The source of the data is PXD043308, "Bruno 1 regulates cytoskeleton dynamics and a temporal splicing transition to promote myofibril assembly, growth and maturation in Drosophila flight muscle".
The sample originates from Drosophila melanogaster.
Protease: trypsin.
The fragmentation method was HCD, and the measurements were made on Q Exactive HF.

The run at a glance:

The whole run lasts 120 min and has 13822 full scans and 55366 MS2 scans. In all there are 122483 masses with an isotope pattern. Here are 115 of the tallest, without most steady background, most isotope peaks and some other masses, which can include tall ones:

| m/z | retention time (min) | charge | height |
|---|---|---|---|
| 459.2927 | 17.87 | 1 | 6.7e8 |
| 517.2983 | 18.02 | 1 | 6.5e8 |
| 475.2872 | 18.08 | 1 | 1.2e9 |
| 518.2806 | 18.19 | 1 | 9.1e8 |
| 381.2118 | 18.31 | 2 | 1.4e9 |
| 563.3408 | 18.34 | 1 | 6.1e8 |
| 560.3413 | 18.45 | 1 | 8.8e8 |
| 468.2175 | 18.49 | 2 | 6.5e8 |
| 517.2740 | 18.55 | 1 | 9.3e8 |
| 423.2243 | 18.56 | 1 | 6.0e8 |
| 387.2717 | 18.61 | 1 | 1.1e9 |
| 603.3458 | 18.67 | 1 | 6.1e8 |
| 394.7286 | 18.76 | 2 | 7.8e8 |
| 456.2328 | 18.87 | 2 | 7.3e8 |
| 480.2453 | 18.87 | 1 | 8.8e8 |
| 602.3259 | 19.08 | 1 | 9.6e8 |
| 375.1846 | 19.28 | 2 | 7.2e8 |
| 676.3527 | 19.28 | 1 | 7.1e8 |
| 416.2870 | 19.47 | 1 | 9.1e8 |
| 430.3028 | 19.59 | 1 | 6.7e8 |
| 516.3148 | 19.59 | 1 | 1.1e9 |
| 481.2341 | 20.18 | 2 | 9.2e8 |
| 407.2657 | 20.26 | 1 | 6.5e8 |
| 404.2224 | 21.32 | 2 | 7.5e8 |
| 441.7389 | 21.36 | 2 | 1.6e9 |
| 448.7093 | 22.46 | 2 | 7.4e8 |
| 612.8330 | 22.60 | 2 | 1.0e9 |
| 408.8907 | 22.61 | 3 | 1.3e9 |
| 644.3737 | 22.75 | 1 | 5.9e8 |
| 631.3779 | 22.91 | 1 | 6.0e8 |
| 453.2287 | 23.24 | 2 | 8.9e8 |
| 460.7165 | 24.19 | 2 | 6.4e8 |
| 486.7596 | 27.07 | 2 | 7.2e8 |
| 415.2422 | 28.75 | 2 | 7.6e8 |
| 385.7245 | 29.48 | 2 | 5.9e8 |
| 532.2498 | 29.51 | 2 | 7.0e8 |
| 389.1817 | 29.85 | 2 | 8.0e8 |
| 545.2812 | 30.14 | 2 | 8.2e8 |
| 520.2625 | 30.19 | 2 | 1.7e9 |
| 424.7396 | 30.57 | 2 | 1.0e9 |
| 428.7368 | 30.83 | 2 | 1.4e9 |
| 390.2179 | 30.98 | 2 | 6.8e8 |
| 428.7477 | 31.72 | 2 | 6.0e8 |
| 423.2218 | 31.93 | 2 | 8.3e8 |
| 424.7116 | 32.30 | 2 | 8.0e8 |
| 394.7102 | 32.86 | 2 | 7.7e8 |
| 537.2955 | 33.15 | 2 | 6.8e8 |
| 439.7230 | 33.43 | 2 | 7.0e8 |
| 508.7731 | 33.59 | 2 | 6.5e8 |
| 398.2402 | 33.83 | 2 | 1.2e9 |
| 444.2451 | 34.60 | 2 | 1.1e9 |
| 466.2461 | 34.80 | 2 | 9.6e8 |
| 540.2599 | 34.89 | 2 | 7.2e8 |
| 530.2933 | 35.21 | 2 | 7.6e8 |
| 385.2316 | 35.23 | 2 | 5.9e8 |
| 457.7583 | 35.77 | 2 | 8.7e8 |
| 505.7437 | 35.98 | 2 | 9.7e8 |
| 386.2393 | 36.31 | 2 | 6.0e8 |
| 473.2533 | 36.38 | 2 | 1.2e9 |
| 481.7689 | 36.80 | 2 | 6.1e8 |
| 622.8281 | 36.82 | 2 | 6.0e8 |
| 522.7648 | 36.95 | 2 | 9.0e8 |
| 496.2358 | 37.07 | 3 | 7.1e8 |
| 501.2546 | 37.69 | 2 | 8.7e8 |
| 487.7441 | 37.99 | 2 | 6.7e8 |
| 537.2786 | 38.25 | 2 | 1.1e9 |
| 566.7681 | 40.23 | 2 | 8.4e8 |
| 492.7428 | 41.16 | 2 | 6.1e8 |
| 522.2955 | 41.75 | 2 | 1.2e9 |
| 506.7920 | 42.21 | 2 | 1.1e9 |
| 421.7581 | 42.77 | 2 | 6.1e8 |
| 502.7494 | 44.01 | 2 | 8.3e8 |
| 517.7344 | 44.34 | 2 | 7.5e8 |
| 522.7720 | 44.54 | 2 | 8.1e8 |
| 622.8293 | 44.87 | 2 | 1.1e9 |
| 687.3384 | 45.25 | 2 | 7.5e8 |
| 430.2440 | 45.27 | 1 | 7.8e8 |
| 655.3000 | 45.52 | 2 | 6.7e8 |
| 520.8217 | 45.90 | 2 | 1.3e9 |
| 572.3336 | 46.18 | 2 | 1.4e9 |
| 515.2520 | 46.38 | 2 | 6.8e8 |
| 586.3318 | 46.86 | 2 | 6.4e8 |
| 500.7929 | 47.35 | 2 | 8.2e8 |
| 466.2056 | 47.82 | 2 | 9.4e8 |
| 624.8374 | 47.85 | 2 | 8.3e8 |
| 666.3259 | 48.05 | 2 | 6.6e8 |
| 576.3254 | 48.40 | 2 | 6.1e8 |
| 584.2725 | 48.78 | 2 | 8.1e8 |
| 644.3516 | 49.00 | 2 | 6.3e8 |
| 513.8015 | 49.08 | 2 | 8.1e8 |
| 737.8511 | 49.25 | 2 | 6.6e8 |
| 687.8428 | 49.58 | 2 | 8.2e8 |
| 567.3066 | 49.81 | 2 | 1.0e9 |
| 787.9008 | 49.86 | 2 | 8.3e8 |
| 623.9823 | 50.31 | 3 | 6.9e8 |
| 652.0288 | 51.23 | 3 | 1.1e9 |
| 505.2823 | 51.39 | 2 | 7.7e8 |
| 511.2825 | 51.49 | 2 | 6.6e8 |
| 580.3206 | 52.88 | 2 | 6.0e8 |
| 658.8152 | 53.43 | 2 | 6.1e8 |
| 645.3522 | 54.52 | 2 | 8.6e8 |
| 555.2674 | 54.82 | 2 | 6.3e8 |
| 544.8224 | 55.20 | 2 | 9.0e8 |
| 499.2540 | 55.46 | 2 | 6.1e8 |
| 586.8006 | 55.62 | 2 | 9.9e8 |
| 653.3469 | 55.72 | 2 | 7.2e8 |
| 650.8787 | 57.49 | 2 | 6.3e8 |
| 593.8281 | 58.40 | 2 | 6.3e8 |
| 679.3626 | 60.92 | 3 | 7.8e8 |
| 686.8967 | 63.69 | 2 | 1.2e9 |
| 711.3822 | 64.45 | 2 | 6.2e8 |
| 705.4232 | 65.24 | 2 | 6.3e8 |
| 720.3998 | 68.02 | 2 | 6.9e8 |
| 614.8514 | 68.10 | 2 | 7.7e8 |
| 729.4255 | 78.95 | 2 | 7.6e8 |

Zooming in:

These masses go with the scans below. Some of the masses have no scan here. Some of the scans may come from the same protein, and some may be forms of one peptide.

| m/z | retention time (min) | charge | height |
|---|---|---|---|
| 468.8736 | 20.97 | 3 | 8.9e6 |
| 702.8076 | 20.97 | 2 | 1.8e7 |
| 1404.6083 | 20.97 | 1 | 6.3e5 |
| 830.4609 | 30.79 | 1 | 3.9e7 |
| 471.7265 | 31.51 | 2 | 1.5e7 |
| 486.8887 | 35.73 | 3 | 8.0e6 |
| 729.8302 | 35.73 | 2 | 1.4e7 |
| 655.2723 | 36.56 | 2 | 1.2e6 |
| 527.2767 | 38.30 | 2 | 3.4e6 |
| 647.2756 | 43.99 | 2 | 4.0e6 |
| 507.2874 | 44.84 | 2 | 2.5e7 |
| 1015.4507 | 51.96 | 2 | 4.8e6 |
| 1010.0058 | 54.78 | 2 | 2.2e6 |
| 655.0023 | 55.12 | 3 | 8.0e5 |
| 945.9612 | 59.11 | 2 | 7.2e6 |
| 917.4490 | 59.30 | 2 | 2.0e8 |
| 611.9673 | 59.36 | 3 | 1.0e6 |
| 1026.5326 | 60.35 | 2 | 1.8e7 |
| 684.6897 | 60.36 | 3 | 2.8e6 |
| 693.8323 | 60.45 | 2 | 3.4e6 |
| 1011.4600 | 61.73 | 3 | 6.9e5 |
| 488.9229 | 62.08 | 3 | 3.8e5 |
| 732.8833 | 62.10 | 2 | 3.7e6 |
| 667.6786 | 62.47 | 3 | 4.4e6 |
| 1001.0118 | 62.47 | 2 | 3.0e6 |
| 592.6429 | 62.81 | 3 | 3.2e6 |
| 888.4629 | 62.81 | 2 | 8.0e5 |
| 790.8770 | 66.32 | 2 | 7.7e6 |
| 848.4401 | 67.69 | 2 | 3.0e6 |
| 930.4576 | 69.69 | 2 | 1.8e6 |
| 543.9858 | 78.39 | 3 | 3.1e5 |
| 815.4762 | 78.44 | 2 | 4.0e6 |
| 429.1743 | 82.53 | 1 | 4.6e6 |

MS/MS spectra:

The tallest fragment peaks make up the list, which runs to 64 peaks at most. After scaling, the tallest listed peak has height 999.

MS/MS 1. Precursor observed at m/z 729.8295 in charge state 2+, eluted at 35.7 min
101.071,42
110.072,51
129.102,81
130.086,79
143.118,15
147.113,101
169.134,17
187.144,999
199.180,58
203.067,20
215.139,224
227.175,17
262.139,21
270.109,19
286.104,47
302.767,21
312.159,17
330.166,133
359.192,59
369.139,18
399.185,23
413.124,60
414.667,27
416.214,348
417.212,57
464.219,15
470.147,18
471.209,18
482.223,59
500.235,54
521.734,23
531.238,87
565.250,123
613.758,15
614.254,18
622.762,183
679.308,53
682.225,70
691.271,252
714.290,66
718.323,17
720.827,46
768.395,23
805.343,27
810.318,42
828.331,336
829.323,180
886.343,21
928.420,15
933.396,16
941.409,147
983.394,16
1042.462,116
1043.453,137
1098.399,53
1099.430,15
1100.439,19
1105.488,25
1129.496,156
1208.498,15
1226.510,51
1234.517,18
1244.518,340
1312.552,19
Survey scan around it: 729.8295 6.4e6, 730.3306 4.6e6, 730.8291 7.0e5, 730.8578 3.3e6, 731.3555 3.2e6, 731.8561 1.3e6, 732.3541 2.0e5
Matches:
#1 TLDSTLHC[Carbamidomethyl]DGPDK (99%)
Peak assignments: 147.113 -> y1; 262.139 -> y2; 359.192 -> y3; 416.214 -> y4; 531.238 -> y5; 691.271 -> y6; 828.331 -> y7; 414.667 -> y7++; 941.409 -> y8; 471.209 -> y8++; 1042.462 -> y9; 521.734 -> y9++; 1129.496 -> y10; 565.250 -> y10++; 1244.518 -> y11; 622.762 -> y11++; 679.308 -> y12++; 215.139 -> b2; 330.166 -> b3; 768.395 -> b7; 928.420 -> b8; 1043.453 -> b9; 1312.552 -> b12; 129.102 -> y1-H2O; 130.086 -> y1-NH3; 810.318 -> y7-H2O; 1226.510 -> y11-H2O; 613.758 -> y11-H2O++; 614.254 -> y11-NH3++; 312.159 -> b3-H2O; 399.185 -> b4-H2O; 500.235 -> b5-H2O; 187.144 -> a2; 720.827 -> p-H2O++; 203.067 -> DS internal; 270.109 -> DGP internal; 413.124 -> HC[Carbamidomethyl]D internal; 470.147 -> HC[Carbamidomethyl]DG internal; 110.072 -> imm. H

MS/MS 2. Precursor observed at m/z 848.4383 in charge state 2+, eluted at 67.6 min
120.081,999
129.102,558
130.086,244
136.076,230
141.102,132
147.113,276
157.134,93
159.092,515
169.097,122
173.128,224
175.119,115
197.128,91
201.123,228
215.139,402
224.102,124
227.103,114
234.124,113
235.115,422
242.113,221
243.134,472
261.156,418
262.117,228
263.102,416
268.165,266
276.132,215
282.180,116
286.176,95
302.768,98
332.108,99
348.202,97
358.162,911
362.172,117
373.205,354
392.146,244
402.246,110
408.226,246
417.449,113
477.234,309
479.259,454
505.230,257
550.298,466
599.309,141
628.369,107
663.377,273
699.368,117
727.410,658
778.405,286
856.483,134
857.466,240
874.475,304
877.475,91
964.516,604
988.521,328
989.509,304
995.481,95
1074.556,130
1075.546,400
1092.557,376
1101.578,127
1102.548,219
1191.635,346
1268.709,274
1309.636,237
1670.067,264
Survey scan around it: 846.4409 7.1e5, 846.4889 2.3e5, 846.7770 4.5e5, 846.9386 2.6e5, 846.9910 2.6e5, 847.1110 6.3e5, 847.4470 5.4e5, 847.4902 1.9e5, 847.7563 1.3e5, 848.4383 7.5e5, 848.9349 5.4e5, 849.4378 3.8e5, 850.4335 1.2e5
Matches:
#1 LEDFVQSVDIAAFNK (90%)
Peak assignments: 147.113 -> y1; 261.156 -> y2; 408.226 -> y3; 479.259 -> y4; 550.298 -> y5; 663.377 -> y6; 778.405 -> y7; 877.475 -> y8; 964.516 -> y9; 1092.557 -> y10; 1191.635 -> y11; 243.134 -> b2; 358.162 -> b3; 505.230 -> b4; 129.102 -> y1-H2O; 130.086 -> y1-NH3; 1074.556 -> y10-H2O; 1075.546 -> y10-NH3; 215.139 -> a2; 477.234 -> a4; 234.124 -> FN-CO internal; 262.117 -> FN internal; 263.102 -> DF internal; 362.172 -> DFV internal; 392.146 -> EDF internal; 120.081 -> imm. F

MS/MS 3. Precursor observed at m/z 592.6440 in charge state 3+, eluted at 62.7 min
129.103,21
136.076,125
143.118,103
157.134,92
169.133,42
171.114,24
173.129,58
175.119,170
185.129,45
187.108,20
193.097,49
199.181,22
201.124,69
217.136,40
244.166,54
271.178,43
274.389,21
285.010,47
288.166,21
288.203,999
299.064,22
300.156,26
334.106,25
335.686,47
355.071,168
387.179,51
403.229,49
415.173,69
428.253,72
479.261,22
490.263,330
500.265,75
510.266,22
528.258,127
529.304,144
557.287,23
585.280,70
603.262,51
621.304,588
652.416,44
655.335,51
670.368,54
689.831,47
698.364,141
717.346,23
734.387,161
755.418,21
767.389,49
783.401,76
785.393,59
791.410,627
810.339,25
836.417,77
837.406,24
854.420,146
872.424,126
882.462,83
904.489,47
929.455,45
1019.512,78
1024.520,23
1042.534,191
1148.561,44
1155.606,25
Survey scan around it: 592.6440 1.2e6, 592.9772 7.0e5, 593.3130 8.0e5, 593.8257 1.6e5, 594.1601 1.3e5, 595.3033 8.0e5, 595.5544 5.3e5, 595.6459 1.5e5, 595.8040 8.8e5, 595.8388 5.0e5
Matches:
#1 GYGHIGISSLGLMSDIR (99%)
Peak assignments: 175.119 -> y1; 288.203 -> y2; 403.229 -> y3; 490.263 -> y4; 621.304 -> y5; 734.387 -> y6; 791.410 -> y7; 904.489 -> y8; 415.173 -> b4; 528.258 -> b5; 585.280 -> b6; 698.364 -> b7; 785.393 -> b8; 872.424 -> b9; 1042.534 -> b11; 271.178 -> y2-NH3; 767.389 -> b8-H2O; 854.420 -> b9-H2O; 1024.520 -> b11-H2O; 193.097 -> a2; 387.179 -> a4; 500.265 -> a5; 557.287 -> a6; 670.368 -> a7; 143.118 -> IG-CO internal; 171.114 -> IG internal; 173.129 -> IS-CO internal; 201.124 -> IS internal; 334.106 -> MSD internal; 136.076 -> imm. Y

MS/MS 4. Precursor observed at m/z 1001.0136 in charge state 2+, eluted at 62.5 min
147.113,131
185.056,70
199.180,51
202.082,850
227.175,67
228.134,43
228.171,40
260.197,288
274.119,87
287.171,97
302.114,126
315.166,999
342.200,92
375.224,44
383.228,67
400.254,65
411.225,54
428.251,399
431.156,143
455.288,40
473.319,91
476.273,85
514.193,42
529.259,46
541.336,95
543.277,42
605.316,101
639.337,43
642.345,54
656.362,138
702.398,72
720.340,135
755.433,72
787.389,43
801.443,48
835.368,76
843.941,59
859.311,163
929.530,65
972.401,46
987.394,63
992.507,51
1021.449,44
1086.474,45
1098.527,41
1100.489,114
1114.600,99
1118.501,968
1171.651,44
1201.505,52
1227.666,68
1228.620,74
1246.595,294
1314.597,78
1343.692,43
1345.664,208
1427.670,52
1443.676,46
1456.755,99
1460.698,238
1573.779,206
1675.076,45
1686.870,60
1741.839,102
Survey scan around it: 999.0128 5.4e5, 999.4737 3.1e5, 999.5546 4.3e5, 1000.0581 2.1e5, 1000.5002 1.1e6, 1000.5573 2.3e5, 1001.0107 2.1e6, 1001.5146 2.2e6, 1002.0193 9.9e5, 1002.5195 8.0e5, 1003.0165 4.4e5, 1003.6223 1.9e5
Matches:
#1 SNIILDVKPWDDETDLK (99%)
Peak assignments: 147.113 -> y1; 260.197 -> y2; 375.224 -> y3; 476.273 -> y4; 605.316 -> y5; 720.340 -> y6; 835.368 -> y7; 1021.449 -> y8; 1118.501 -> y9; 1246.595 -> y10; 1345.664 -> y11; 1460.698 -> y12; 1573.779 -> y13; 787.389 -> y13++; 1686.870 -> y14; 843.941 -> y14++; 202.082 -> b2; 315.166 -> b3; 428.251 -> b4; 541.336 -> b5; 656.362 -> b6; 755.433 -> b7; 1741.839 -> b15; 1100.489 -> y9-H2O; 1443.676 -> y12-NH3; 185.056 -> b2-NH3; 411.225 -> b4-NH3; 639.337 -> b6-NH3; 287.171 -> a3; 400.254 -> a4; 992.507 -> p-NH3++; 199.180 -> II-CO internal; 227.175 -> II internal; 228.134 -> NI internal; 228.171 -> VK internal; 342.200 -> ILD internal; 455.288 -> IILD internal; 514.193 -> PWDD internal
Another precursor seems to contribute: DWEINDLNAQVNDLRGK, 2+, precursor 1000.50. Ions: 302.114 -> b2; 431.156 -> b3; 473.319 -> y4; 1114.600 -> y10; 1456.755 -> y13

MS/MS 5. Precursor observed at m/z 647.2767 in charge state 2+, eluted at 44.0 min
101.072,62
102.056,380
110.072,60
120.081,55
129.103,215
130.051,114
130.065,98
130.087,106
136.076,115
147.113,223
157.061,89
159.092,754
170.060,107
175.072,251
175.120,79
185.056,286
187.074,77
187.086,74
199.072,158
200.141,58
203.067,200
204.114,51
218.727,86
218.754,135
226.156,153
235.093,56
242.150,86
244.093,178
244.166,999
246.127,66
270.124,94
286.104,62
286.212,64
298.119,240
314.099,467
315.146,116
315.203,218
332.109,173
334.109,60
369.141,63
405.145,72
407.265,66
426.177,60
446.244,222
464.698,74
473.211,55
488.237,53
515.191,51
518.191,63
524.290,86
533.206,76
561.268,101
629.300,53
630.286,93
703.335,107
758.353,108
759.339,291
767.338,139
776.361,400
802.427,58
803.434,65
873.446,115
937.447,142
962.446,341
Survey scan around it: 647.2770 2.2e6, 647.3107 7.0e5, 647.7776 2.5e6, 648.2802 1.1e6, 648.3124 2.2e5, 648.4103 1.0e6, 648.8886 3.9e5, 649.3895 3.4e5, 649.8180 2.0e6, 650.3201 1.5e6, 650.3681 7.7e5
Matches:
#1 DSEWQSDMAPK (99%)
Peak assignments: 147.113 -> y1; 244.166 -> y2; 315.203 -> y3; 446.244 -> y4; 561.268 -> y5; 776.361 -> y7; 962.446 -> y8; 203.067 -> b2; 332.109 -> b3; 518.191 -> b4; 129.103 -> y1-H2O; 130.087 -> y1-NH3; 226.156 -> y2-H2O; 630.286 -> y6-H2O; 758.353 -> y7-H2O; 759.339 -> y7-NH3; 473.211 -> y8-NH3++; 185.056 -> b2-H2O; 314.099 -> b3-H2O; 175.072 -> a2; 315.146 -> WQ internal; 334.109 -> SDM internal; 405.145 -> SDMA internal; 101.072 -> imm. Q; 102.056 -> imm. E; 159.092 -> imm. W

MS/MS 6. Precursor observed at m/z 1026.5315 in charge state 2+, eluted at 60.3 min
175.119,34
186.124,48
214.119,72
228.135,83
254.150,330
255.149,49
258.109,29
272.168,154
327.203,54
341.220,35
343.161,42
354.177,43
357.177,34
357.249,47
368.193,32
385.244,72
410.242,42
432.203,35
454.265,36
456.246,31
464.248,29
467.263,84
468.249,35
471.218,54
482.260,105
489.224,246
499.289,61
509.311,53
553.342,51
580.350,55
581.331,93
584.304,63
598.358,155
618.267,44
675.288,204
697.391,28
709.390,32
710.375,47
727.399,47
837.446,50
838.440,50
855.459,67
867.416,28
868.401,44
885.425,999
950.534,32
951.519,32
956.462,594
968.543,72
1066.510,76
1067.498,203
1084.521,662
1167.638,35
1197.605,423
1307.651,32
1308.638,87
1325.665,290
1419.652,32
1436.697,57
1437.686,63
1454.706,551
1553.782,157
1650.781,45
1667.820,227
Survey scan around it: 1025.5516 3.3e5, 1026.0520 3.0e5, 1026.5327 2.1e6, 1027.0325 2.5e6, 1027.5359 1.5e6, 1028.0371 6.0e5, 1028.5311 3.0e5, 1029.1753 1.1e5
Matches:
#1 ASIINVEQIQAPIGEGC[Carbamidomethyl]PR (99%)
Peak assignments: 175.119 -> y1; 432.203 -> y3; 489.224 -> y4; 618.267 -> y5; 675.288 -> y6; 885.425 -> y8; 956.462 -> y9; 1084.521 -> y10; 1197.605 -> y11; 1325.665 -> y12; 1454.706 -> y13; 1553.782 -> y14; 1667.820 -> y15; 385.244 -> b4; 499.289 -> b5; 598.358 -> b6; 727.399 -> b7; 855.459 -> b8; 968.543 -> b9; 1167.638 -> b11; 255.149 -> y2-NH3; 867.416 -> y8-H2O; 868.401 -> y8-NH3; 1066.510 -> y10-H2O; 1067.498 -> y10-NH3; 1307.651 -> y12-H2O; 1308.638 -> y12-NH3; 1436.697 -> y13-H2O; 1437.686 -> y13-NH3; 1650.781 -> y15-NH3; 254.150 -> b3-H2O; 482.260 -> b5-NH3; 580.350 -> b6-H2O; 581.331 -> b6-NH3; 709.390 -> b7-H2O; 710.375 -> b7-NH3; 837.446 -> b8-H2O; 950.534 -> b9-H2O; 951.519 -> b9-NH3; 357.249 -> a4; 186.124 -> NV-CO internal; 214.119 -> NV internal; 228.135 -> IN internal; 258.109 -> EQ internal; 327.203 -> INV internal; 341.220 -> IIN internal; 343.161 -> NVE internal; 357.177 -> VEQ internal; 410.242 -> IQAP internal; 456.246 -> INVE internal; 471.218 -> NVEQ internal

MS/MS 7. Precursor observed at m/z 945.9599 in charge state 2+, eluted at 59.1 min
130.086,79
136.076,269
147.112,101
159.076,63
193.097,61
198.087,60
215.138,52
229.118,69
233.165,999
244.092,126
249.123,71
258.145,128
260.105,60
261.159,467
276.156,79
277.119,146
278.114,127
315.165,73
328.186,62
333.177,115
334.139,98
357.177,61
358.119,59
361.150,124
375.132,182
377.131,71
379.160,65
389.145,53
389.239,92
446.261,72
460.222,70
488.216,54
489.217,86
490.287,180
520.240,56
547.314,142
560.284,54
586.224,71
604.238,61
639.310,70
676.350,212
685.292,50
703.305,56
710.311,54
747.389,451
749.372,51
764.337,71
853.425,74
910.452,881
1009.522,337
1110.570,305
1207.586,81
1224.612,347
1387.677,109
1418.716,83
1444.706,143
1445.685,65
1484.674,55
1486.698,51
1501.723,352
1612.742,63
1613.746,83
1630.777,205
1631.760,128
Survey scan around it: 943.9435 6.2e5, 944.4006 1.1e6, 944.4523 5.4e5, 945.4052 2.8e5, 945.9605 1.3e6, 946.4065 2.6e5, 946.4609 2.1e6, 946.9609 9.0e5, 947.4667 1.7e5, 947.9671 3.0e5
Matches:
#1 LFEGGYNTVYAE[Carbamidomethyl]TLEK (65%)
#2 LFEGGYNTVYAETLE[Carbamidomethyl]K (10%)
Peak assignments, assuming the first: 147.112 -> y1; 276.156 -> y2; 389.239 -> y3; 490.287 -> y4; 676.350 -> y5; 747.389 -> y6; 910.452 -> y7; 1009.522 -> y8; 1110.570 -> y9; 1224.612 -> y10; 1387.677 -> y11; 1444.706 -> y12; 1501.723 -> y13; 1630.777 -> y14; 261.159 -> b2; 130.086 -> y1-NH3; 258.145 -> y2-H2O; 1207.586 -> y10-NH3; 1612.742 -> y14-H2O; 1613.746 -> y14-NH3; 1484.674 -> b13-H2O; 233.165 -> a2; 215.138 -> TL internal; 244.092 -> EGG internal; 249.123 -> FE-CO internal; 277.119 -> FE internal; 278.114 -> YN internal; 315.165 -> NTV internal; 334.139 -> FEG internal; 361.150 -> YNT-H2O internal; 379.160 -> YNT internal; 520.240 -> VYAE[Carbamidomethyl] internal; 136.076 -> imm. Y

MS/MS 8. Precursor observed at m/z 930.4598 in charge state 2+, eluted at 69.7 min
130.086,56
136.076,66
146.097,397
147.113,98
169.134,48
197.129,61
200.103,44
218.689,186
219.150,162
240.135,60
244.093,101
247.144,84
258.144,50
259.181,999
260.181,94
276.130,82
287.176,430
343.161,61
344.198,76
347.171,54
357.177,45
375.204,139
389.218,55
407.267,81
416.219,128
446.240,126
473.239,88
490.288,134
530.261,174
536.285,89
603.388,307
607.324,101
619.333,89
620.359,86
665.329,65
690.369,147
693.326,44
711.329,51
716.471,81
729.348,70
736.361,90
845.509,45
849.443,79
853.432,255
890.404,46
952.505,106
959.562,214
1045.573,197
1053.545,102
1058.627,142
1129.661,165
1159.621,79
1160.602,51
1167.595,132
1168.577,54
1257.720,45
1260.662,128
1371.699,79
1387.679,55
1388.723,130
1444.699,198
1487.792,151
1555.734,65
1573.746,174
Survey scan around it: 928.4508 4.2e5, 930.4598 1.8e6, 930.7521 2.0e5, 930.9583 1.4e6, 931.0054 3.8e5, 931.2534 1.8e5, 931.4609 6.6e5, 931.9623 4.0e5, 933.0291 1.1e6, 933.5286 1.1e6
Matches:
#1 [Delta:H(2)C(2)]-LFEGGYNTVYAETLEK (80%)
Peak assignments: 147.113 -> y1; 490.288 -> y4; 619.333 -> y5; 690.369 -> y6; 853.432 -> y7; 952.505 -> y8; 1053.545 -> y9; 1167.595 -> y10; 1387.679 -> y12; 1444.699 -> y13; 1573.746 -> y14; 287.176 -> b2; 416.219 -> b3; 473.239 -> b4; 530.261 -> b5; 693.326 -> b6; 130.086 -> y1-NH3; 258.144 -> y2-H2O; 1555.734 -> y14-H2O; 890.404 -> b8-H2O; 259.181 -> a2; 665.329 -> a6; 244.093 -> EGG internal; 136.076 -> imm. Y

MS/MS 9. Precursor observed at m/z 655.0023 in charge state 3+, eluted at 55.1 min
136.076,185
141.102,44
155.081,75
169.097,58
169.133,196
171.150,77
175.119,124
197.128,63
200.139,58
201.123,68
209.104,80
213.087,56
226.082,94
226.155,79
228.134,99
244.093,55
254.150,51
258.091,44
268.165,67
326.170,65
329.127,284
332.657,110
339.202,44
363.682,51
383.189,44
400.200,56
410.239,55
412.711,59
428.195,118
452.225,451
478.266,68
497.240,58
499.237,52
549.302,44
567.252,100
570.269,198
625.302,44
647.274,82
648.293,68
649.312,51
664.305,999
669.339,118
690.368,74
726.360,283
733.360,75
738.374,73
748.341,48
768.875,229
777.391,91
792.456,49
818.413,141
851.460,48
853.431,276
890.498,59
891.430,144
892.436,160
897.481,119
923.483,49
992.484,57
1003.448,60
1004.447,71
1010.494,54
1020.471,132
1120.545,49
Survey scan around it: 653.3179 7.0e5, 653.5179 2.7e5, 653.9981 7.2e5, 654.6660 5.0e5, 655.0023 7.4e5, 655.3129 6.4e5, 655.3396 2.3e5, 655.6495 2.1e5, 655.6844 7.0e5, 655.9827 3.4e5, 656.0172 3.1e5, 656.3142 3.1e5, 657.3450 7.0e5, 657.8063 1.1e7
Matches:
#1 KLFEGGYNTVYAETLEK as its M+1 isotope (60%)
Peak assignments: 690.368 -> y6; 853.431 -> y7; 1010.494 -> b9; 777.391 -> b7-H2O; 891.430 -> b8-H2O; 892.436 -> b8-NH3; 992.484 -> b9-H2O; 497.240 -> b9-NH3++; 136.076 -> imm. Y

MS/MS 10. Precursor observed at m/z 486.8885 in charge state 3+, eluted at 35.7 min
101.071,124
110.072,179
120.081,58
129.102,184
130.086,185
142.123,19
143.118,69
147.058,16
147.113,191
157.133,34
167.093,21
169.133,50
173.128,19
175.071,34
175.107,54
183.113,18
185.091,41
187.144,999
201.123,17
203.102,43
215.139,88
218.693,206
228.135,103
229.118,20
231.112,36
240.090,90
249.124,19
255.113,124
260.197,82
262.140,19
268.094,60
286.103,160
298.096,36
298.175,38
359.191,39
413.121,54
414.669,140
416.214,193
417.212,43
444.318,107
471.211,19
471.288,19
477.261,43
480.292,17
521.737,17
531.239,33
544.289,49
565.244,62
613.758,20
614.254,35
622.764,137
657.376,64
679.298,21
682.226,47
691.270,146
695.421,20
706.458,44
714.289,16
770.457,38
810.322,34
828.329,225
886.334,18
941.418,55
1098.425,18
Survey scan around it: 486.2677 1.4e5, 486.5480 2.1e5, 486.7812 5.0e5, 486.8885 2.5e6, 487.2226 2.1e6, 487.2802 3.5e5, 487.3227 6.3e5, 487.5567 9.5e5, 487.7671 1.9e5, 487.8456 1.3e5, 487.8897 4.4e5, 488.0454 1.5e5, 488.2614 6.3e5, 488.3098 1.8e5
The same neutral mass as scan 1, at another charge and at about the same time. Recurring here: scan 1's y7, y7++, y8, y8++, y9++, y10++, y11++ and y12++.
Matches:
#1 TLDSTLHC[Carbamidomethyl]DGPDK (99%)
Peak assignments: 147.113 -> y1; 262.140 -> y2; 359.191 -> y3; 416.214 -> y4; 531.239 -> y5; 691.270 -> y6; 828.329 -> y7; 414.669 -> y7++; 941.418 -> y8; 471.211 -> y8++; 521.737 -> y9++; 565.244 -> y10++; 622.764 -> y11++; 679.298 -> y12++; 215.139 -> b2; 129.102 -> y1-H2O; 130.086 -> y1-NH3; 810.322 -> y7-H2O; 613.758 -> y11-H2O++; 614.254 -> y11-NH3++; 187.144 -> a2; 201.123 -> LD-CO internal; 229.118 -> LD internal; 298.096 -> HC[Carbamidomethyl] internal; 413.121 -> HC[Carbamidomethyl]D internal; 110.072 -> imm. H

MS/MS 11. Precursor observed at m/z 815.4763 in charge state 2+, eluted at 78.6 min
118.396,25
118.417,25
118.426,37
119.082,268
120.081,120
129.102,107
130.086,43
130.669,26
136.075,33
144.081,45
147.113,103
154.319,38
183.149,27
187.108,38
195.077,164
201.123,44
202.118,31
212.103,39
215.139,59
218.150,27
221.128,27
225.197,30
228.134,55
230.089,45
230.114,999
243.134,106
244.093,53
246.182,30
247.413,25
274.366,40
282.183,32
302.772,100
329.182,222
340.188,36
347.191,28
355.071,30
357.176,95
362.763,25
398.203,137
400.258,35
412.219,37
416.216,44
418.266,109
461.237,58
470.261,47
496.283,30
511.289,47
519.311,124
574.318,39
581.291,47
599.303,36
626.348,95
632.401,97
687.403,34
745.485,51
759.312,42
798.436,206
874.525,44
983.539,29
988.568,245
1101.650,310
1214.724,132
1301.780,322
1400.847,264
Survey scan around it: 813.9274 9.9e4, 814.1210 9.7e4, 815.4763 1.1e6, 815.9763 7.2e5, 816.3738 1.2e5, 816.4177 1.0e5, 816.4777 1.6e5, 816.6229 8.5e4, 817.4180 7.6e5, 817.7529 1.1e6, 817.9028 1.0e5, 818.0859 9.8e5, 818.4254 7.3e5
Matches:
#1 TQVSLLNELLTATVK (99%)
Peak assignments: 147.113 -> y1; 246.182 -> y2; 418.266 -> y4; 519.311 -> y5; 632.401 -> y6; 745.485 -> y7; 874.525 -> y8; 988.568 -> y9; 1101.650 -> y10; 1214.724 -> y11; 1301.780 -> y12; 1400.847 -> y13; 230.114 -> b2; 329.182 -> b3; 416.216 -> b4; 129.102 -> y1-H2O; 130.086 -> y1-NH3; 400.258 -> y4-H2O; 212.103 -> b2-H2O; 398.203 -> b4-H2O; 511.289 -> b5-H2O; 202.118 -> a2; 187.108 -> VS internal; 201.123 -> SL internal; 215.139 -> LT internal; 228.134 -> QV internal; 243.134 -> EL internal; 244.093 -> NE internal; 357.176 -> LNE internal; 470.261 -> LLNE internal

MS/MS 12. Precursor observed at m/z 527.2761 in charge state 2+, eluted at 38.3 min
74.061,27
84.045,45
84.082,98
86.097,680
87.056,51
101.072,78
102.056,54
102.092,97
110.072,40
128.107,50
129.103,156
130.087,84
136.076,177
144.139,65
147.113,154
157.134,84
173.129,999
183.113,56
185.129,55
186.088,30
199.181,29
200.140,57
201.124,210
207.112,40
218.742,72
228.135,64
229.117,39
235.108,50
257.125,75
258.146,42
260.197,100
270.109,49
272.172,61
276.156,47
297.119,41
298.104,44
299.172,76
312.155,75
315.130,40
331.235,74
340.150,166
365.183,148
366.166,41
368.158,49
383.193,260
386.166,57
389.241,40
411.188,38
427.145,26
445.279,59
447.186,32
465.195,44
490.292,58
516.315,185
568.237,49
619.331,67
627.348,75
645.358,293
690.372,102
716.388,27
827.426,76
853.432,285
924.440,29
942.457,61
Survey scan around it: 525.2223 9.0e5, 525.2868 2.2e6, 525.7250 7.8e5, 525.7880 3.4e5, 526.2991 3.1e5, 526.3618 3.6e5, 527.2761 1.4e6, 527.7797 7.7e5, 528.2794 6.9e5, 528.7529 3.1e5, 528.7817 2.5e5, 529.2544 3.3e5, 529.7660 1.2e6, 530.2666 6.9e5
Matches:
#1 TVYAETLEK (99%)
Peak assignments: 147.113 -> y1; 276.156 -> y2; 389.241 -> y3; 490.292 -> y4; 619.331 -> y5; 690.372 -> y6; 853.432 -> y7; 201.124 -> b2; 129.103 -> y1-H2O; 130.087 -> y1-NH3; 258.146 -> y2-H2O; 183.113 -> b2-H2O; 74.061 -> a1; 173.129 -> a2; 207.112 -> YA-CO internal; 235.108 -> YA internal; 84.045 -> imm. E-H2O; 84.082 -> imm. K-NH3; 86.097 -> imm. L/I; 102.056 -> imm. E; 136.076 -> imm. Y

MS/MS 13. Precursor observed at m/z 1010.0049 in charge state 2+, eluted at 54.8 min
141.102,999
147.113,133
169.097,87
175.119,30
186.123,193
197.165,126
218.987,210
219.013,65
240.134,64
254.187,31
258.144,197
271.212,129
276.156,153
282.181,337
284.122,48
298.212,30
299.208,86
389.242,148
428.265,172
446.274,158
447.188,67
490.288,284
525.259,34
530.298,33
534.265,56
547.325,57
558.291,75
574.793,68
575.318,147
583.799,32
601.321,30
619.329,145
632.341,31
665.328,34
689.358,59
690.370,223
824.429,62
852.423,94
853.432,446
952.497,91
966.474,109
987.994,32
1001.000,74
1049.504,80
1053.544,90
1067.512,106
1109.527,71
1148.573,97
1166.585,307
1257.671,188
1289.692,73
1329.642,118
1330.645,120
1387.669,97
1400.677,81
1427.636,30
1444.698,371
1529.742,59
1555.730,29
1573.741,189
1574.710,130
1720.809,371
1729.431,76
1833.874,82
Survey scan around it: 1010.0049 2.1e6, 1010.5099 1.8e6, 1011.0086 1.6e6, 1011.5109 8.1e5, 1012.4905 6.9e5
Compared with scan 12, the neutral mass is about 965.46 Da heavier. Recurring here: scan 12's y1, y2, y3, y4, y5, y6 and y7. Shifted by that mass: scan 12's b2 to 1166.585 (b10 here).
Matches:
#1 K[Carbamidomethyl]LFEGGYNTVYAETLEK (70%)
#2 [Carbamidomethyl]-KLFEGGYNTVYAETLEK (20%)
Peak assignments, assuming the first: 147.113 -> y1; 276.156 -> y2; 389.242 -> y3; 490.288 -> y4; 619.329 -> y5; 690.370 -> y6; 853.432 -> y7; 952.497 -> y8; 1053.544 -> y9; 1330.645 -> y11; 1387.669 -> y12; 1444.698 -> y13; 1573.741 -> y14; 1720.809 -> y15; 1833.874 -> y16; 299.208 -> b2; 446.274 -> b3; 575.318 -> b4; 632.341 -> b5; 689.358 -> b6; 852.423 -> b7; 966.474 -> b8; 1067.512 -> b9; 534.265 -> b9++; 1166.585 -> b10; 583.799 -> b10++; 1329.642 -> b11; 665.328 -> b11++; 1400.677 -> b12; 1529.742 -> b13; 258.144 -> y2-H2O; 601.321 -> y5-H2O; 1555.730 -> y14-H2O; 282.181 -> b2-NH3; 428.265 -> b3-H2O; 558.291 -> b4-NH3; 1049.504 -> b9-H2O; 525.259 -> b9-H2O++; 1148.573 -> b10-H2O; 574.793 -> b10-H2O++; 271.212 -> a2; 547.325 -> a4; 824.429 -> a7; 1001.000 -> p-H2O++

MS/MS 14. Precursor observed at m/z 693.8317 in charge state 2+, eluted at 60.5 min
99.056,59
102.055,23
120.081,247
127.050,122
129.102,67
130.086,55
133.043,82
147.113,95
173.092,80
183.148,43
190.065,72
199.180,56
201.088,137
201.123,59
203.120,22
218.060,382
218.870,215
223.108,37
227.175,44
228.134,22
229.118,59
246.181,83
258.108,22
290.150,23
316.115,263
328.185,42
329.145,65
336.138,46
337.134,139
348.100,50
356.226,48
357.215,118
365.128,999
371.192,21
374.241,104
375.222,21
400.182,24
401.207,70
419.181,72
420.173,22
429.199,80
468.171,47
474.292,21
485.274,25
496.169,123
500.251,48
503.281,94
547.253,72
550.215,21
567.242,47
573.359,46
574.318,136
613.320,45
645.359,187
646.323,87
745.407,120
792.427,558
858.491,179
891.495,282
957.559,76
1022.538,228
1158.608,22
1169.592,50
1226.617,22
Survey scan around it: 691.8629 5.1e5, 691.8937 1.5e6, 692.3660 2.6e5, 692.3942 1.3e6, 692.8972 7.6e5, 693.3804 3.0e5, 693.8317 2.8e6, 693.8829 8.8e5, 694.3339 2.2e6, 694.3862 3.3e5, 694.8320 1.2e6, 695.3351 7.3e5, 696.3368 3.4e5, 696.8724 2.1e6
Matches:
#1 C[Carbamidomethyl]GFMVFAAEQVK (99%)
Peak assignments: 147.113 -> y1; 246.181 -> y2; 374.241 -> y3; 503.281 -> y4; 574.318 -> y5; 645.359 -> y6; 792.427 -> y7; 891.495 -> y8; 1022.538 -> y9; 1226.617 -> y11; 218.060 -> b2; 365.128 -> b3; 496.169 -> b4; 129.102 -> y1-H2O; 130.086 -> y1-NH3; 357.215 -> y3-NH3; 485.274 -> y4-H2O; 133.043 -> a1; 190.065 -> a2; 337.134 -> a3; 468.171 -> a4; 173.092 -> AE-CO internal; 201.088 -> AE internal; 228.134 -> QV internal; 258.108 -> EQ internal; 290.150 -> FAA internal; 329.145 -> AEQ internal; 336.138 -> GFM internal; 400.182 -> AAEQ internal; 102.055 -> imm. E; 120.081 -> imm. F

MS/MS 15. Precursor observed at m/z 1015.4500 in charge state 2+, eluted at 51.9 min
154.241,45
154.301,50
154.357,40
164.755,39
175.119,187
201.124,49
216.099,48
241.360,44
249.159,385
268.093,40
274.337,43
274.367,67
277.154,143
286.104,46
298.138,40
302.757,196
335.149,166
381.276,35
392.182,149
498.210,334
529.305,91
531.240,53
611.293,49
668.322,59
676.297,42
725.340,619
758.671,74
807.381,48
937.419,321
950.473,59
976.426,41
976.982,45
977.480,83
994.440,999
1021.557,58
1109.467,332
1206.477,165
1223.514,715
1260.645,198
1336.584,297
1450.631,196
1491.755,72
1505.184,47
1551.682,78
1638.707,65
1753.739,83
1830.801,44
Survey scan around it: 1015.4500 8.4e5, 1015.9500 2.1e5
Matches:
#1 YLDSTNLNDGPDGGIYC[Carbamidomethyl]R (99%)
Peak assignments: 175.119 -> y1; 335.149 -> y2; 498.210 -> y3; 611.293 -> y4; 668.322 -> y5; 725.340 -> y6; 937.419 -> y8; 994.440 -> y9; 1109.467 -> y10; 1223.514 -> y11; 1336.584 -> y12; 1450.631 -> y13; 1551.682 -> y14; 1638.707 -> y15; 1753.739 -> y16; 277.154 -> b2; 392.182 -> b3; 807.381 -> b7; 976.426 -> y9-H2O; 1206.477 -> y11-NH3; 676.297 -> b6-H2O; 249.159 -> a2; 216.099 -> TN internal

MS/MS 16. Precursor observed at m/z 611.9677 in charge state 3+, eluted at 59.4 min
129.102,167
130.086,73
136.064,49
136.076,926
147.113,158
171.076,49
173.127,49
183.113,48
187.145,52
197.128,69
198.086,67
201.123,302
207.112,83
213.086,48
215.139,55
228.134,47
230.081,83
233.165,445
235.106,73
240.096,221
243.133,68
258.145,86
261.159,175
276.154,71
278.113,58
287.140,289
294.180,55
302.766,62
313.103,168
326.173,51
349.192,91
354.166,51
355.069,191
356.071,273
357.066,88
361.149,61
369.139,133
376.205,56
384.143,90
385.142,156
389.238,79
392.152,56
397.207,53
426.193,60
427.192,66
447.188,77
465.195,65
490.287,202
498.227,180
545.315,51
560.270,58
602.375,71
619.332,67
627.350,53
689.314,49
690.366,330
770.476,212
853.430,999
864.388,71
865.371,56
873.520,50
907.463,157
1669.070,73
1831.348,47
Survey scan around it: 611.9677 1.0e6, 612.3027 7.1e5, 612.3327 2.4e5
Relative to scan 12, this peptide measures about 780.34 Da heavier. The peaks in common include scan 12's y1, y2, y3, y4, y5, y6 and y7.
Matches:
#1 LFEGGYNTVYAETLEK (99%)
Peak assignments: 147.113 -> y1; 276.154 -> y2; 389.238 -> y3; 490.287 -> y4; 619.332 -> y5; 690.366 -> y6; 853.430 -> y7; 261.159 -> b2; 129.102 -> y1-H2O; 130.086 -> y1-NH3; 258.145 -> y2-H2O; 864.388 -> b8-H2O; 865.371 -> b8-NH3; 233.165 -> a2; 173.127 -> TV-CO internal; 183.113 -> TV-H2O internal; 187.145 -> TL-CO internal; 197.128 -> TL-H2O internal; 201.123 -> TV internal; 207.112 -> YA-CO internal; 215.139 -> TL internal; 235.106 -> YA internal; 243.133 -> LE internal; 278.113 -> YN internal; 465.195 -> YAET internal; 136.076 -> imm. Y

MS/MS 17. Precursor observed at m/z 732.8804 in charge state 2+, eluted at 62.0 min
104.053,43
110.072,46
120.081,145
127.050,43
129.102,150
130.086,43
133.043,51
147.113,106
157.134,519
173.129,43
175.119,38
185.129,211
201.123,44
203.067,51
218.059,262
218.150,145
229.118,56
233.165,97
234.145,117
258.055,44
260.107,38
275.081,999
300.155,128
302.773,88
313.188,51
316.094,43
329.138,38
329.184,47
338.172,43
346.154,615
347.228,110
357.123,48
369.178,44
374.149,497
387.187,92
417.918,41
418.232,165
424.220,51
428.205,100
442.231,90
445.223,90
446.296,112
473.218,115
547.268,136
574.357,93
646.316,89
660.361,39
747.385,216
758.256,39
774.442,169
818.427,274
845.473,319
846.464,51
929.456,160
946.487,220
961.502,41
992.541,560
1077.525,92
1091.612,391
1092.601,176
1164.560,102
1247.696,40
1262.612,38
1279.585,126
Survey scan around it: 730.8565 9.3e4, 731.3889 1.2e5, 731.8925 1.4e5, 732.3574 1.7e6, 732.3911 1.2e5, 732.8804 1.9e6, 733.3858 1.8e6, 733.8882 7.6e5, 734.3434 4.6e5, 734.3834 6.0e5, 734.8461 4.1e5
Matches:
#1 C[Carbamidomethyl]GGVVFAAEQVLSK (99%)
Peak assignments: 147.113 -> y1; 234.145 -> y2; 347.228 -> y3; 446.296 -> y4; 574.357 -> y5; 774.442 -> y7; 845.473 -> y8; 992.541 -> y9; 1091.612 -> y10; 1247.696 -> y12; 218.059 -> b2; 275.081 -> b3; 374.149 -> b4; 473.218 -> b5; 129.102 -> y1-H2O; 130.086 -> y1-NH3; 133.043 -> a1; 346.154 -> a4; 445.223 -> a5; 173.129 -> LS-CO internal; 201.123 -> LS internal; 313.188 -> GGVV internal; 120.081 -> imm. F
Another precursor seems to contribute: ALDSMQASLEAEAK, 2+, precursor 732.35. Ions: 185.129 -> b2; 218.150 -> y2; 300.155 -> b3; 387.187 -> b4; 418.232 -> y4; 547.268 -> y5; 660.361 -> y6; 747.385 -> y7; 818.427 -> y8; 946.487 -> y9; 1077.525 -> y10; 1164.560 -> y11; 1279.585 -> y12

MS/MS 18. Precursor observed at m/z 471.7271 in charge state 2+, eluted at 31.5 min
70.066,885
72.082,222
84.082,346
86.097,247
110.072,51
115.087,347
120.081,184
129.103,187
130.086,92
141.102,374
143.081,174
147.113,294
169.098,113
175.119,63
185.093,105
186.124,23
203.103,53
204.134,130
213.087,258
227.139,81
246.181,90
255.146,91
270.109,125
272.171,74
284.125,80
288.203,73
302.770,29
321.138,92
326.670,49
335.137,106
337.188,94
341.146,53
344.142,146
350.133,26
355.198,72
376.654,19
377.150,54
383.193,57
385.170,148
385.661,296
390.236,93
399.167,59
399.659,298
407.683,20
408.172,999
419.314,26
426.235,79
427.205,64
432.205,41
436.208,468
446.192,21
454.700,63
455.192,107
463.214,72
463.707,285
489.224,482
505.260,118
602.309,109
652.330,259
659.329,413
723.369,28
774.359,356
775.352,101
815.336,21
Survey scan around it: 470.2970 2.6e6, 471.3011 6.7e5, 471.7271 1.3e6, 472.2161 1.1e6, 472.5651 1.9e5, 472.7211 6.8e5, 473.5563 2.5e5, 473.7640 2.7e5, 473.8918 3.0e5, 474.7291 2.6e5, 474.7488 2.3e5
Matches:
#1 APDGLGC[Carbamidomethyl]PR (99%)
Peak assignments: 175.119 -> y1; 272.171 -> y2; 432.205 -> y3; 489.224 -> y4; 602.309 -> y5; 659.329 -> y6; 774.359 -> y7; 436.208 -> y8++; 169.098 -> b2; 284.125 -> b3; 341.146 -> b4; 255.146 -> y2-NH3; 427.205 -> y8-H2O++; 141.102 -> a2; 463.214 -> p-NH3++; 270.109 -> PDG internal; 383.193 -> PDGL internal; 70.066 -> imm. P; 86.097 -> imm. L/I

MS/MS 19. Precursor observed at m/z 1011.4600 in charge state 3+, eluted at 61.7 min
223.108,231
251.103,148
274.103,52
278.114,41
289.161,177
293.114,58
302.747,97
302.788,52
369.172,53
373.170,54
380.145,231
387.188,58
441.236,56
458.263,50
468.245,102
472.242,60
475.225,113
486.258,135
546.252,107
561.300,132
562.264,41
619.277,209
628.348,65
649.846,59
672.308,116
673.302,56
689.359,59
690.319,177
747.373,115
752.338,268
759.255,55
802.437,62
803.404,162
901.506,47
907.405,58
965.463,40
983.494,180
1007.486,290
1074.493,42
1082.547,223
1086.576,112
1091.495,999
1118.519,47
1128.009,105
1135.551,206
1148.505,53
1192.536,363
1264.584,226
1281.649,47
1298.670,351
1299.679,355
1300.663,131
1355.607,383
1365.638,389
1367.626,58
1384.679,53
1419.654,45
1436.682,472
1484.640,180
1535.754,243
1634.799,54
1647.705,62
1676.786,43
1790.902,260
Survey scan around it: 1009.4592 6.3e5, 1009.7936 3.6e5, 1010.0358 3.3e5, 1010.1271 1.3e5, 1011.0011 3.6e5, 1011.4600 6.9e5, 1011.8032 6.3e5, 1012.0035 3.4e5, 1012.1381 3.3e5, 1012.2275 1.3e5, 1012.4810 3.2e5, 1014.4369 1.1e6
Matches:
#1 GVGYGHTPTLVSTNYEYTPSC[Carbamidomethyl]WGTIDR as its M+1 isotope (85%)
#2 GVGYGHTPTLVSTN[Deamidated]YEYTPSC[Carbamidomethyl]WGTIDR (5%)
Peak assignments, assuming the first: 561.300 -> y5; 747.373 -> y6; 907.405 -> y7; 1091.495 -> y9; 546.252 -> y9++; 1192.536 -> y10; 1355.607 -> y11; 1484.640 -> y12; 1647.705 -> y13; 672.308 -> b7; 983.494 -> b10; 1082.547 -> b11; 1384.679 -> b14; 1676.786 -> b16; 486.258 -> y4-H2O; 278.114 -> GYG internal; 387.188 -> GTID internal

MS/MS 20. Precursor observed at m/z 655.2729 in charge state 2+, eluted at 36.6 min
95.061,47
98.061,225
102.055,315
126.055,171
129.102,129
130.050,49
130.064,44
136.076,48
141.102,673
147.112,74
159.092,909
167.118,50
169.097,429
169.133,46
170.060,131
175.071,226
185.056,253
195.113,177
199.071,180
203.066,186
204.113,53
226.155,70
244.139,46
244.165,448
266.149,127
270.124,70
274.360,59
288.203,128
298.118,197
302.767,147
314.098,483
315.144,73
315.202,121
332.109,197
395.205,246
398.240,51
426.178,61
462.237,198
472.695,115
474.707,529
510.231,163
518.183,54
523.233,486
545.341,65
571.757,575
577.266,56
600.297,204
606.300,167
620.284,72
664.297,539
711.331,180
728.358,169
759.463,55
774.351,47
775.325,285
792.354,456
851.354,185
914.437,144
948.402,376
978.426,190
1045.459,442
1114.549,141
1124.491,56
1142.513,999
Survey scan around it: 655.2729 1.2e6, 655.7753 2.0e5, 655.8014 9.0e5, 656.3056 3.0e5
Against scan 5, this peptide measures about 15.99 Da heavier. Recurring here: that scan's b2, b3, b4, y1, y2 and y3. Shifted by that mass: that scan's y4 to 462.237, y5 to 577.266, y7 to 792.354, y8 to 978.426.
Matches:
#1 DSEWQSDM[Oxidation]APK (99%)
Peak assignments: 147.112 -> y1; 244.165 -> y2; 315.202 -> y3; 462.237 -> y4; 577.266 -> y5; 664.297 -> y6; 792.354 -> y7; 978.426 -> y8; 203.066 -> b2; 332.109 -> b3; 518.183 -> b4; 129.102 -> y1-H2O; 226.155 -> y2-H2O; 398.240 -> y4-CH4SO; 600.297 -> y6-CH4SO; 728.358 -> y7-CH4SO; 775.325 -> y7-NH3; 914.437 -> y8-CH4SO; 185.056 -> b2-H2O; 314.098 -> b3-H2O; 175.071 -> a2; 102.055 -> imm. E; 159.092 -> imm. W
Another precursor seems to contribute: APPPPPEDDGYR, 2+, precursor 655.80. Ions: 169.097 -> b2; 266.149 -> b3; 395.205 -> y3; 510.231 -> y4; 851.354 -> y7; 948.402 -> y8; 1045.459 -> y9; 1142.513 -> y10

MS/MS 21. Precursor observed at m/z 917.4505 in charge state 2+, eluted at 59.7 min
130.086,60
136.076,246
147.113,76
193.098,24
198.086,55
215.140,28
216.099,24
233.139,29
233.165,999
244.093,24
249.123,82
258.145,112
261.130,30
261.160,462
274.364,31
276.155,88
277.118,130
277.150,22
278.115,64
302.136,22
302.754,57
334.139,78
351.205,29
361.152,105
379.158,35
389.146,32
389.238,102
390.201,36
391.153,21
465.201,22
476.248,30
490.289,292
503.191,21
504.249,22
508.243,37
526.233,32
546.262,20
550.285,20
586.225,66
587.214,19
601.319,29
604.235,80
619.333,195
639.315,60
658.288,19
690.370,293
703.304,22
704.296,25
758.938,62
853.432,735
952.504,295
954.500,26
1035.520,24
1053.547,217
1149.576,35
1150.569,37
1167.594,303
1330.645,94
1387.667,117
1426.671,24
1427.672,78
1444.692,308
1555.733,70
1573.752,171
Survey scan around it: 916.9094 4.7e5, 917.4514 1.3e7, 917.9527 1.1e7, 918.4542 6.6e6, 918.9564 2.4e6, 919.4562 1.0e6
The same neutral mass as scan 16, in a different charge state and at about the same time. The peaks in common include scan 16's b2, y1, y2, y3, y4, y5, y6 and y7.
Matches:
#1 LFEGGYNTVYAETLEK (99%)
Peak assignments: 147.113 -> y1; 276.155 -> y2; 389.238 -> y3; 490.289 -> y4; 619.333 -> y5; 690.370 -> y6; 853.432 -> y7; 952.504 -> y8; 1053.547 -> y9; 1167.594 -> y10; 1330.645 -> y11; 1387.667 -> y12; 1444.692 -> y13; 1573.752 -> y14; 261.160 -> b2; 390.201 -> b3; 504.249 -> b5; 130.086 -> y1-NH3; 258.145 -> y2-H2O; 601.319 -> y5-H2O; 1035.520 -> y9-H2O; 1149.576 -> y10-H2O; 1150.569 -> y10-NH3; 1426.671 -> y13-H2O; 1555.733 -> y14-H2O; 1427.672 -> b13-H2O; 233.165 -> a2; 476.248 -> a5; 198.086 -> NT-H2O internal; 215.140 -> TL internal; 216.099 -> NT internal; 244.093 -> EGG internal; 249.123 -> FE-CO internal; 277.118 -> FE internal; 278.115 -> YN internal; 302.136 -> AET internal; 334.139 -> FEG internal; 465.201 -> YAET internal; 136.076 -> imm. Y

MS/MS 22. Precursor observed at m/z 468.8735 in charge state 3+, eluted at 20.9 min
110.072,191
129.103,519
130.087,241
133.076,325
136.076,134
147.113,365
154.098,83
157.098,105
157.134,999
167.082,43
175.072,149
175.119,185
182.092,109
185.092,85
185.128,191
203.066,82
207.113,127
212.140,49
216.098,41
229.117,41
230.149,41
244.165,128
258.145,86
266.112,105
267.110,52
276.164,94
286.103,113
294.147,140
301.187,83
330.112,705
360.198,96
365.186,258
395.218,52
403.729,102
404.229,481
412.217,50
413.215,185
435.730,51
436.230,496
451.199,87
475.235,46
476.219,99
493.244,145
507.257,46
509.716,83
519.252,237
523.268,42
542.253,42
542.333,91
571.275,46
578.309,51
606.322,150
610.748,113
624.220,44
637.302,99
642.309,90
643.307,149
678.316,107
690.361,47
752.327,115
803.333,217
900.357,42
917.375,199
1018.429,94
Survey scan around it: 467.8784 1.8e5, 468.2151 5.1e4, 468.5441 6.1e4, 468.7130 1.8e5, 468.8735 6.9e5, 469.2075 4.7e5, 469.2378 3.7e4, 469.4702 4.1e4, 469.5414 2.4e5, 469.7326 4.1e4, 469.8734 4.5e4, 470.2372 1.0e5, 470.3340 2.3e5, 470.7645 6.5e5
Matches:
#1 ALDSTNC[Carbamidomethyl]TEHEK (99%)
Peak assignments: 147.113 -> y1; 413.215 -> y3; 207.113 -> y3++; 542.253 -> y4; 643.307 -> y5; 803.333 -> y6; 917.375 -> y7; 1018.429 -> y8; 509.716 -> y8++; 610.748 -> y10++; 185.128 -> b2; 129.103 -> y1-H2O; 130.087 -> y1-NH3; 258.145 -> y2-H2O; 900.357 -> y7-NH3; 157.134 -> a2; 110.072 -> imm. H

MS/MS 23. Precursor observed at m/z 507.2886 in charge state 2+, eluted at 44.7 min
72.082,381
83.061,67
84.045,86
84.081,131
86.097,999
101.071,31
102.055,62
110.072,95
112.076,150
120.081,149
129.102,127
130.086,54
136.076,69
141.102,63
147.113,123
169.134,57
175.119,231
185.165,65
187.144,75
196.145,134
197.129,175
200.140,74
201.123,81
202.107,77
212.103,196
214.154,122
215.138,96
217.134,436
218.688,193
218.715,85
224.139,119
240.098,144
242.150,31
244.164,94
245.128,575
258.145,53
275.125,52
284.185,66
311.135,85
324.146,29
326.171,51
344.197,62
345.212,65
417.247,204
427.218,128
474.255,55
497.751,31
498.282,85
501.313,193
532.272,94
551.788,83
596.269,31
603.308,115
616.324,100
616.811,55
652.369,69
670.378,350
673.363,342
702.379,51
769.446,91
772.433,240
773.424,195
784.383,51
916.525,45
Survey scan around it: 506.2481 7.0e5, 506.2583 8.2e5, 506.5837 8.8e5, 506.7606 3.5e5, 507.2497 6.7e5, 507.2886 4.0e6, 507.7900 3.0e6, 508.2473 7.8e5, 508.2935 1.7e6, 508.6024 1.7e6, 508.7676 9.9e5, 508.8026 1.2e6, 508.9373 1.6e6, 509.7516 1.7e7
Matches:
#1 PFVPVETPK (99%)
Peak assignments: 147.113 -> y1; 244.164 -> y2; 345.212 -> y3; 474.255 -> y4; 670.378 -> y6; 769.446 -> y7; 916.525 -> y8; 245.128 -> b2; 344.197 -> b3; 129.102 -> y1-H2O; 130.086 -> y1-NH3; 652.369 -> y6-H2O; 217.134 -> a2; 498.282 -> p-H2O++; 326.171 -> PVE internal; 427.218 -> PVET internal; 72.082 -> imm. V; 84.045 -> imm. E-H2O; 84.081 -> imm. K-NH3; 102.055 -> imm. E; 120.081 -> imm. F

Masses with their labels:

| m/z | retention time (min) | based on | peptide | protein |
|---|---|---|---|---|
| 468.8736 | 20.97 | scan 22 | ALDSTNC[Carbamidomethyl]TEHEK | Mlp60A |
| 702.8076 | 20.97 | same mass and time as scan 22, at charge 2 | ALDSTNC[Carbamidomethyl]TEHEK | Mlp60A |
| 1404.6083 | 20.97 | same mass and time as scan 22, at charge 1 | ALDSTNC[Carbamidomethyl]TEHEK | Mlp60A |
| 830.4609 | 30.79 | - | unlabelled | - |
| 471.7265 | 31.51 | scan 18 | APDGLGC[Carbamidomethyl]PR | Mlp60A |
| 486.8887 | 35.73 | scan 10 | TLDSTLHC[Carbamidomethyl]DGPDK | Mlp60A |
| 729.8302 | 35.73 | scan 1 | TLDSTLHC[Carbamidomethyl]DGPDK | Mlp60A |
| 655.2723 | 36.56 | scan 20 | DSEWQSDM[Oxidation]APK | Mlp60A |
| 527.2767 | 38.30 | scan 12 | TVYAETLEK | Isoform 9 of Troponin T, skeletal muscle (P19351-9) |
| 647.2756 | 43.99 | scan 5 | DSEWQSDMAPK | Mlp60A |
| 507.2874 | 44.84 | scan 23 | PFVPVETPK | Mlp60A |
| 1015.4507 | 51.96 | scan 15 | YLDSTNLNDGPDGGIYC[Carbamidomethyl]R | Mlp60A |
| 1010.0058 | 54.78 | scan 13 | K[Carbamidomethyl]LFEGGYNTVYAETLEK (site uncertain) | Isoform 9 of Troponin T, skeletal muscle (P19351-9) |
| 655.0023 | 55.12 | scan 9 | KLFEGGYNTVYAETLEK as its M+1 isotope (uncertain) | Isoform 9 of Troponin T, skeletal muscle (P19351-9), if the peptide is right |
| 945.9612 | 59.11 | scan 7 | LFEGGYNTVYAE[Carbamidomethyl]TLEK (uncertain) | Isoform 9 of Troponin T, skeletal muscle (P19351-9), if the peptide is right |
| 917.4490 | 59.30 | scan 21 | LFEGGYNTVYAETLEK | Isoform 9 of Troponin T, skeletal muscle (P19351-9) |
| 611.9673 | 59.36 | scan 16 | LFEGGYNTVYAETLEK | Isoform 9 of Troponin T, skeletal muscle (P19351-9) |
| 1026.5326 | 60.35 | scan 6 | ASIINVEQIQAPIGEGC[Carbamidomethyl]PR | Mlp60A |
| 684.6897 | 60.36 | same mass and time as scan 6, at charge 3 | ASIINVEQIQAPIGEGC[Carbamidomethyl]PR | Mlp60A |
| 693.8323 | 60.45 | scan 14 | C[Carbamidomethyl]GFMVFAAEQVK | Mlp60A |
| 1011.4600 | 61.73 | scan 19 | GVGYGHTPTLVSTNYEYTPSC[Carbamidomethyl]WGTIDR as its M+1 isotope | Mlp60A |
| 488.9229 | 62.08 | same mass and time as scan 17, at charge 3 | C[Carbamidomethyl]GGVVFAAEQVLSK | Mlp60A |
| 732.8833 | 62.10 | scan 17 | C[Carbamidomethyl]GGVVFAAEQVLSK | Mlp60A |
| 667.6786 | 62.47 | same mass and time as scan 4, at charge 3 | SNIILDVKPWDDETDLK | eEF1delta |
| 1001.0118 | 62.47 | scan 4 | SNIILDVKPWDDETDLK | eEF1delta |
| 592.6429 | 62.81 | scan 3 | GYGHIGISSLGLMSDIR | Mlp60A |
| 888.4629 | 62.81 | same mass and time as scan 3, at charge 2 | GYGHIGISSLGLMSDIR | Mlp60A |
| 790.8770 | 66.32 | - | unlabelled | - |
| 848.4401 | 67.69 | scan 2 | LEDFVQSVDIAAFNK | eEF1delta |
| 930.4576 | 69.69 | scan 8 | [Delta:H(2)C(2)]-LFEGGYNTVYAETLEK (uncertain) | Isoform 9 of Troponin T, skeletal muscle (P19351-9), if the peptide is right |
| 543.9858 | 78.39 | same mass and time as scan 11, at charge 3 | TQVSLLNELLTATVK | eEF1delta |
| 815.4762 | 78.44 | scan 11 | TQVSLLNELLTATVK | eEF1delta |
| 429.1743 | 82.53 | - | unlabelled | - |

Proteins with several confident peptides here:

- Scans 1, 3, 5, 6, 10, 14, 15, 17, 18, 19, 20, 22 and 23: 11 peptides of Muscle LIM protein 60A (Mlp60A, B7YZP9). These scans cover residues 2-10, 44-55, 102-110, 141-153, 169-229, 377-403, 415-426 and 445-462 of its 486 residues.
- Scans 2, 4 and 11: 3 peptides of Probable elongation factor 1-delta (eEF1delta, Q9VL18). These scans cover residues 86-100, 171-187 and 241-255 of its 256 residues.
- Scans 12, 13, 16 and 21: 3 peptides of Isoform 9 of Troponin T, skeletal muscle (up, P19351-9). These scans cover residues 259-275 of its 374 residues. Scans 7, 8 and 9 may belong here too.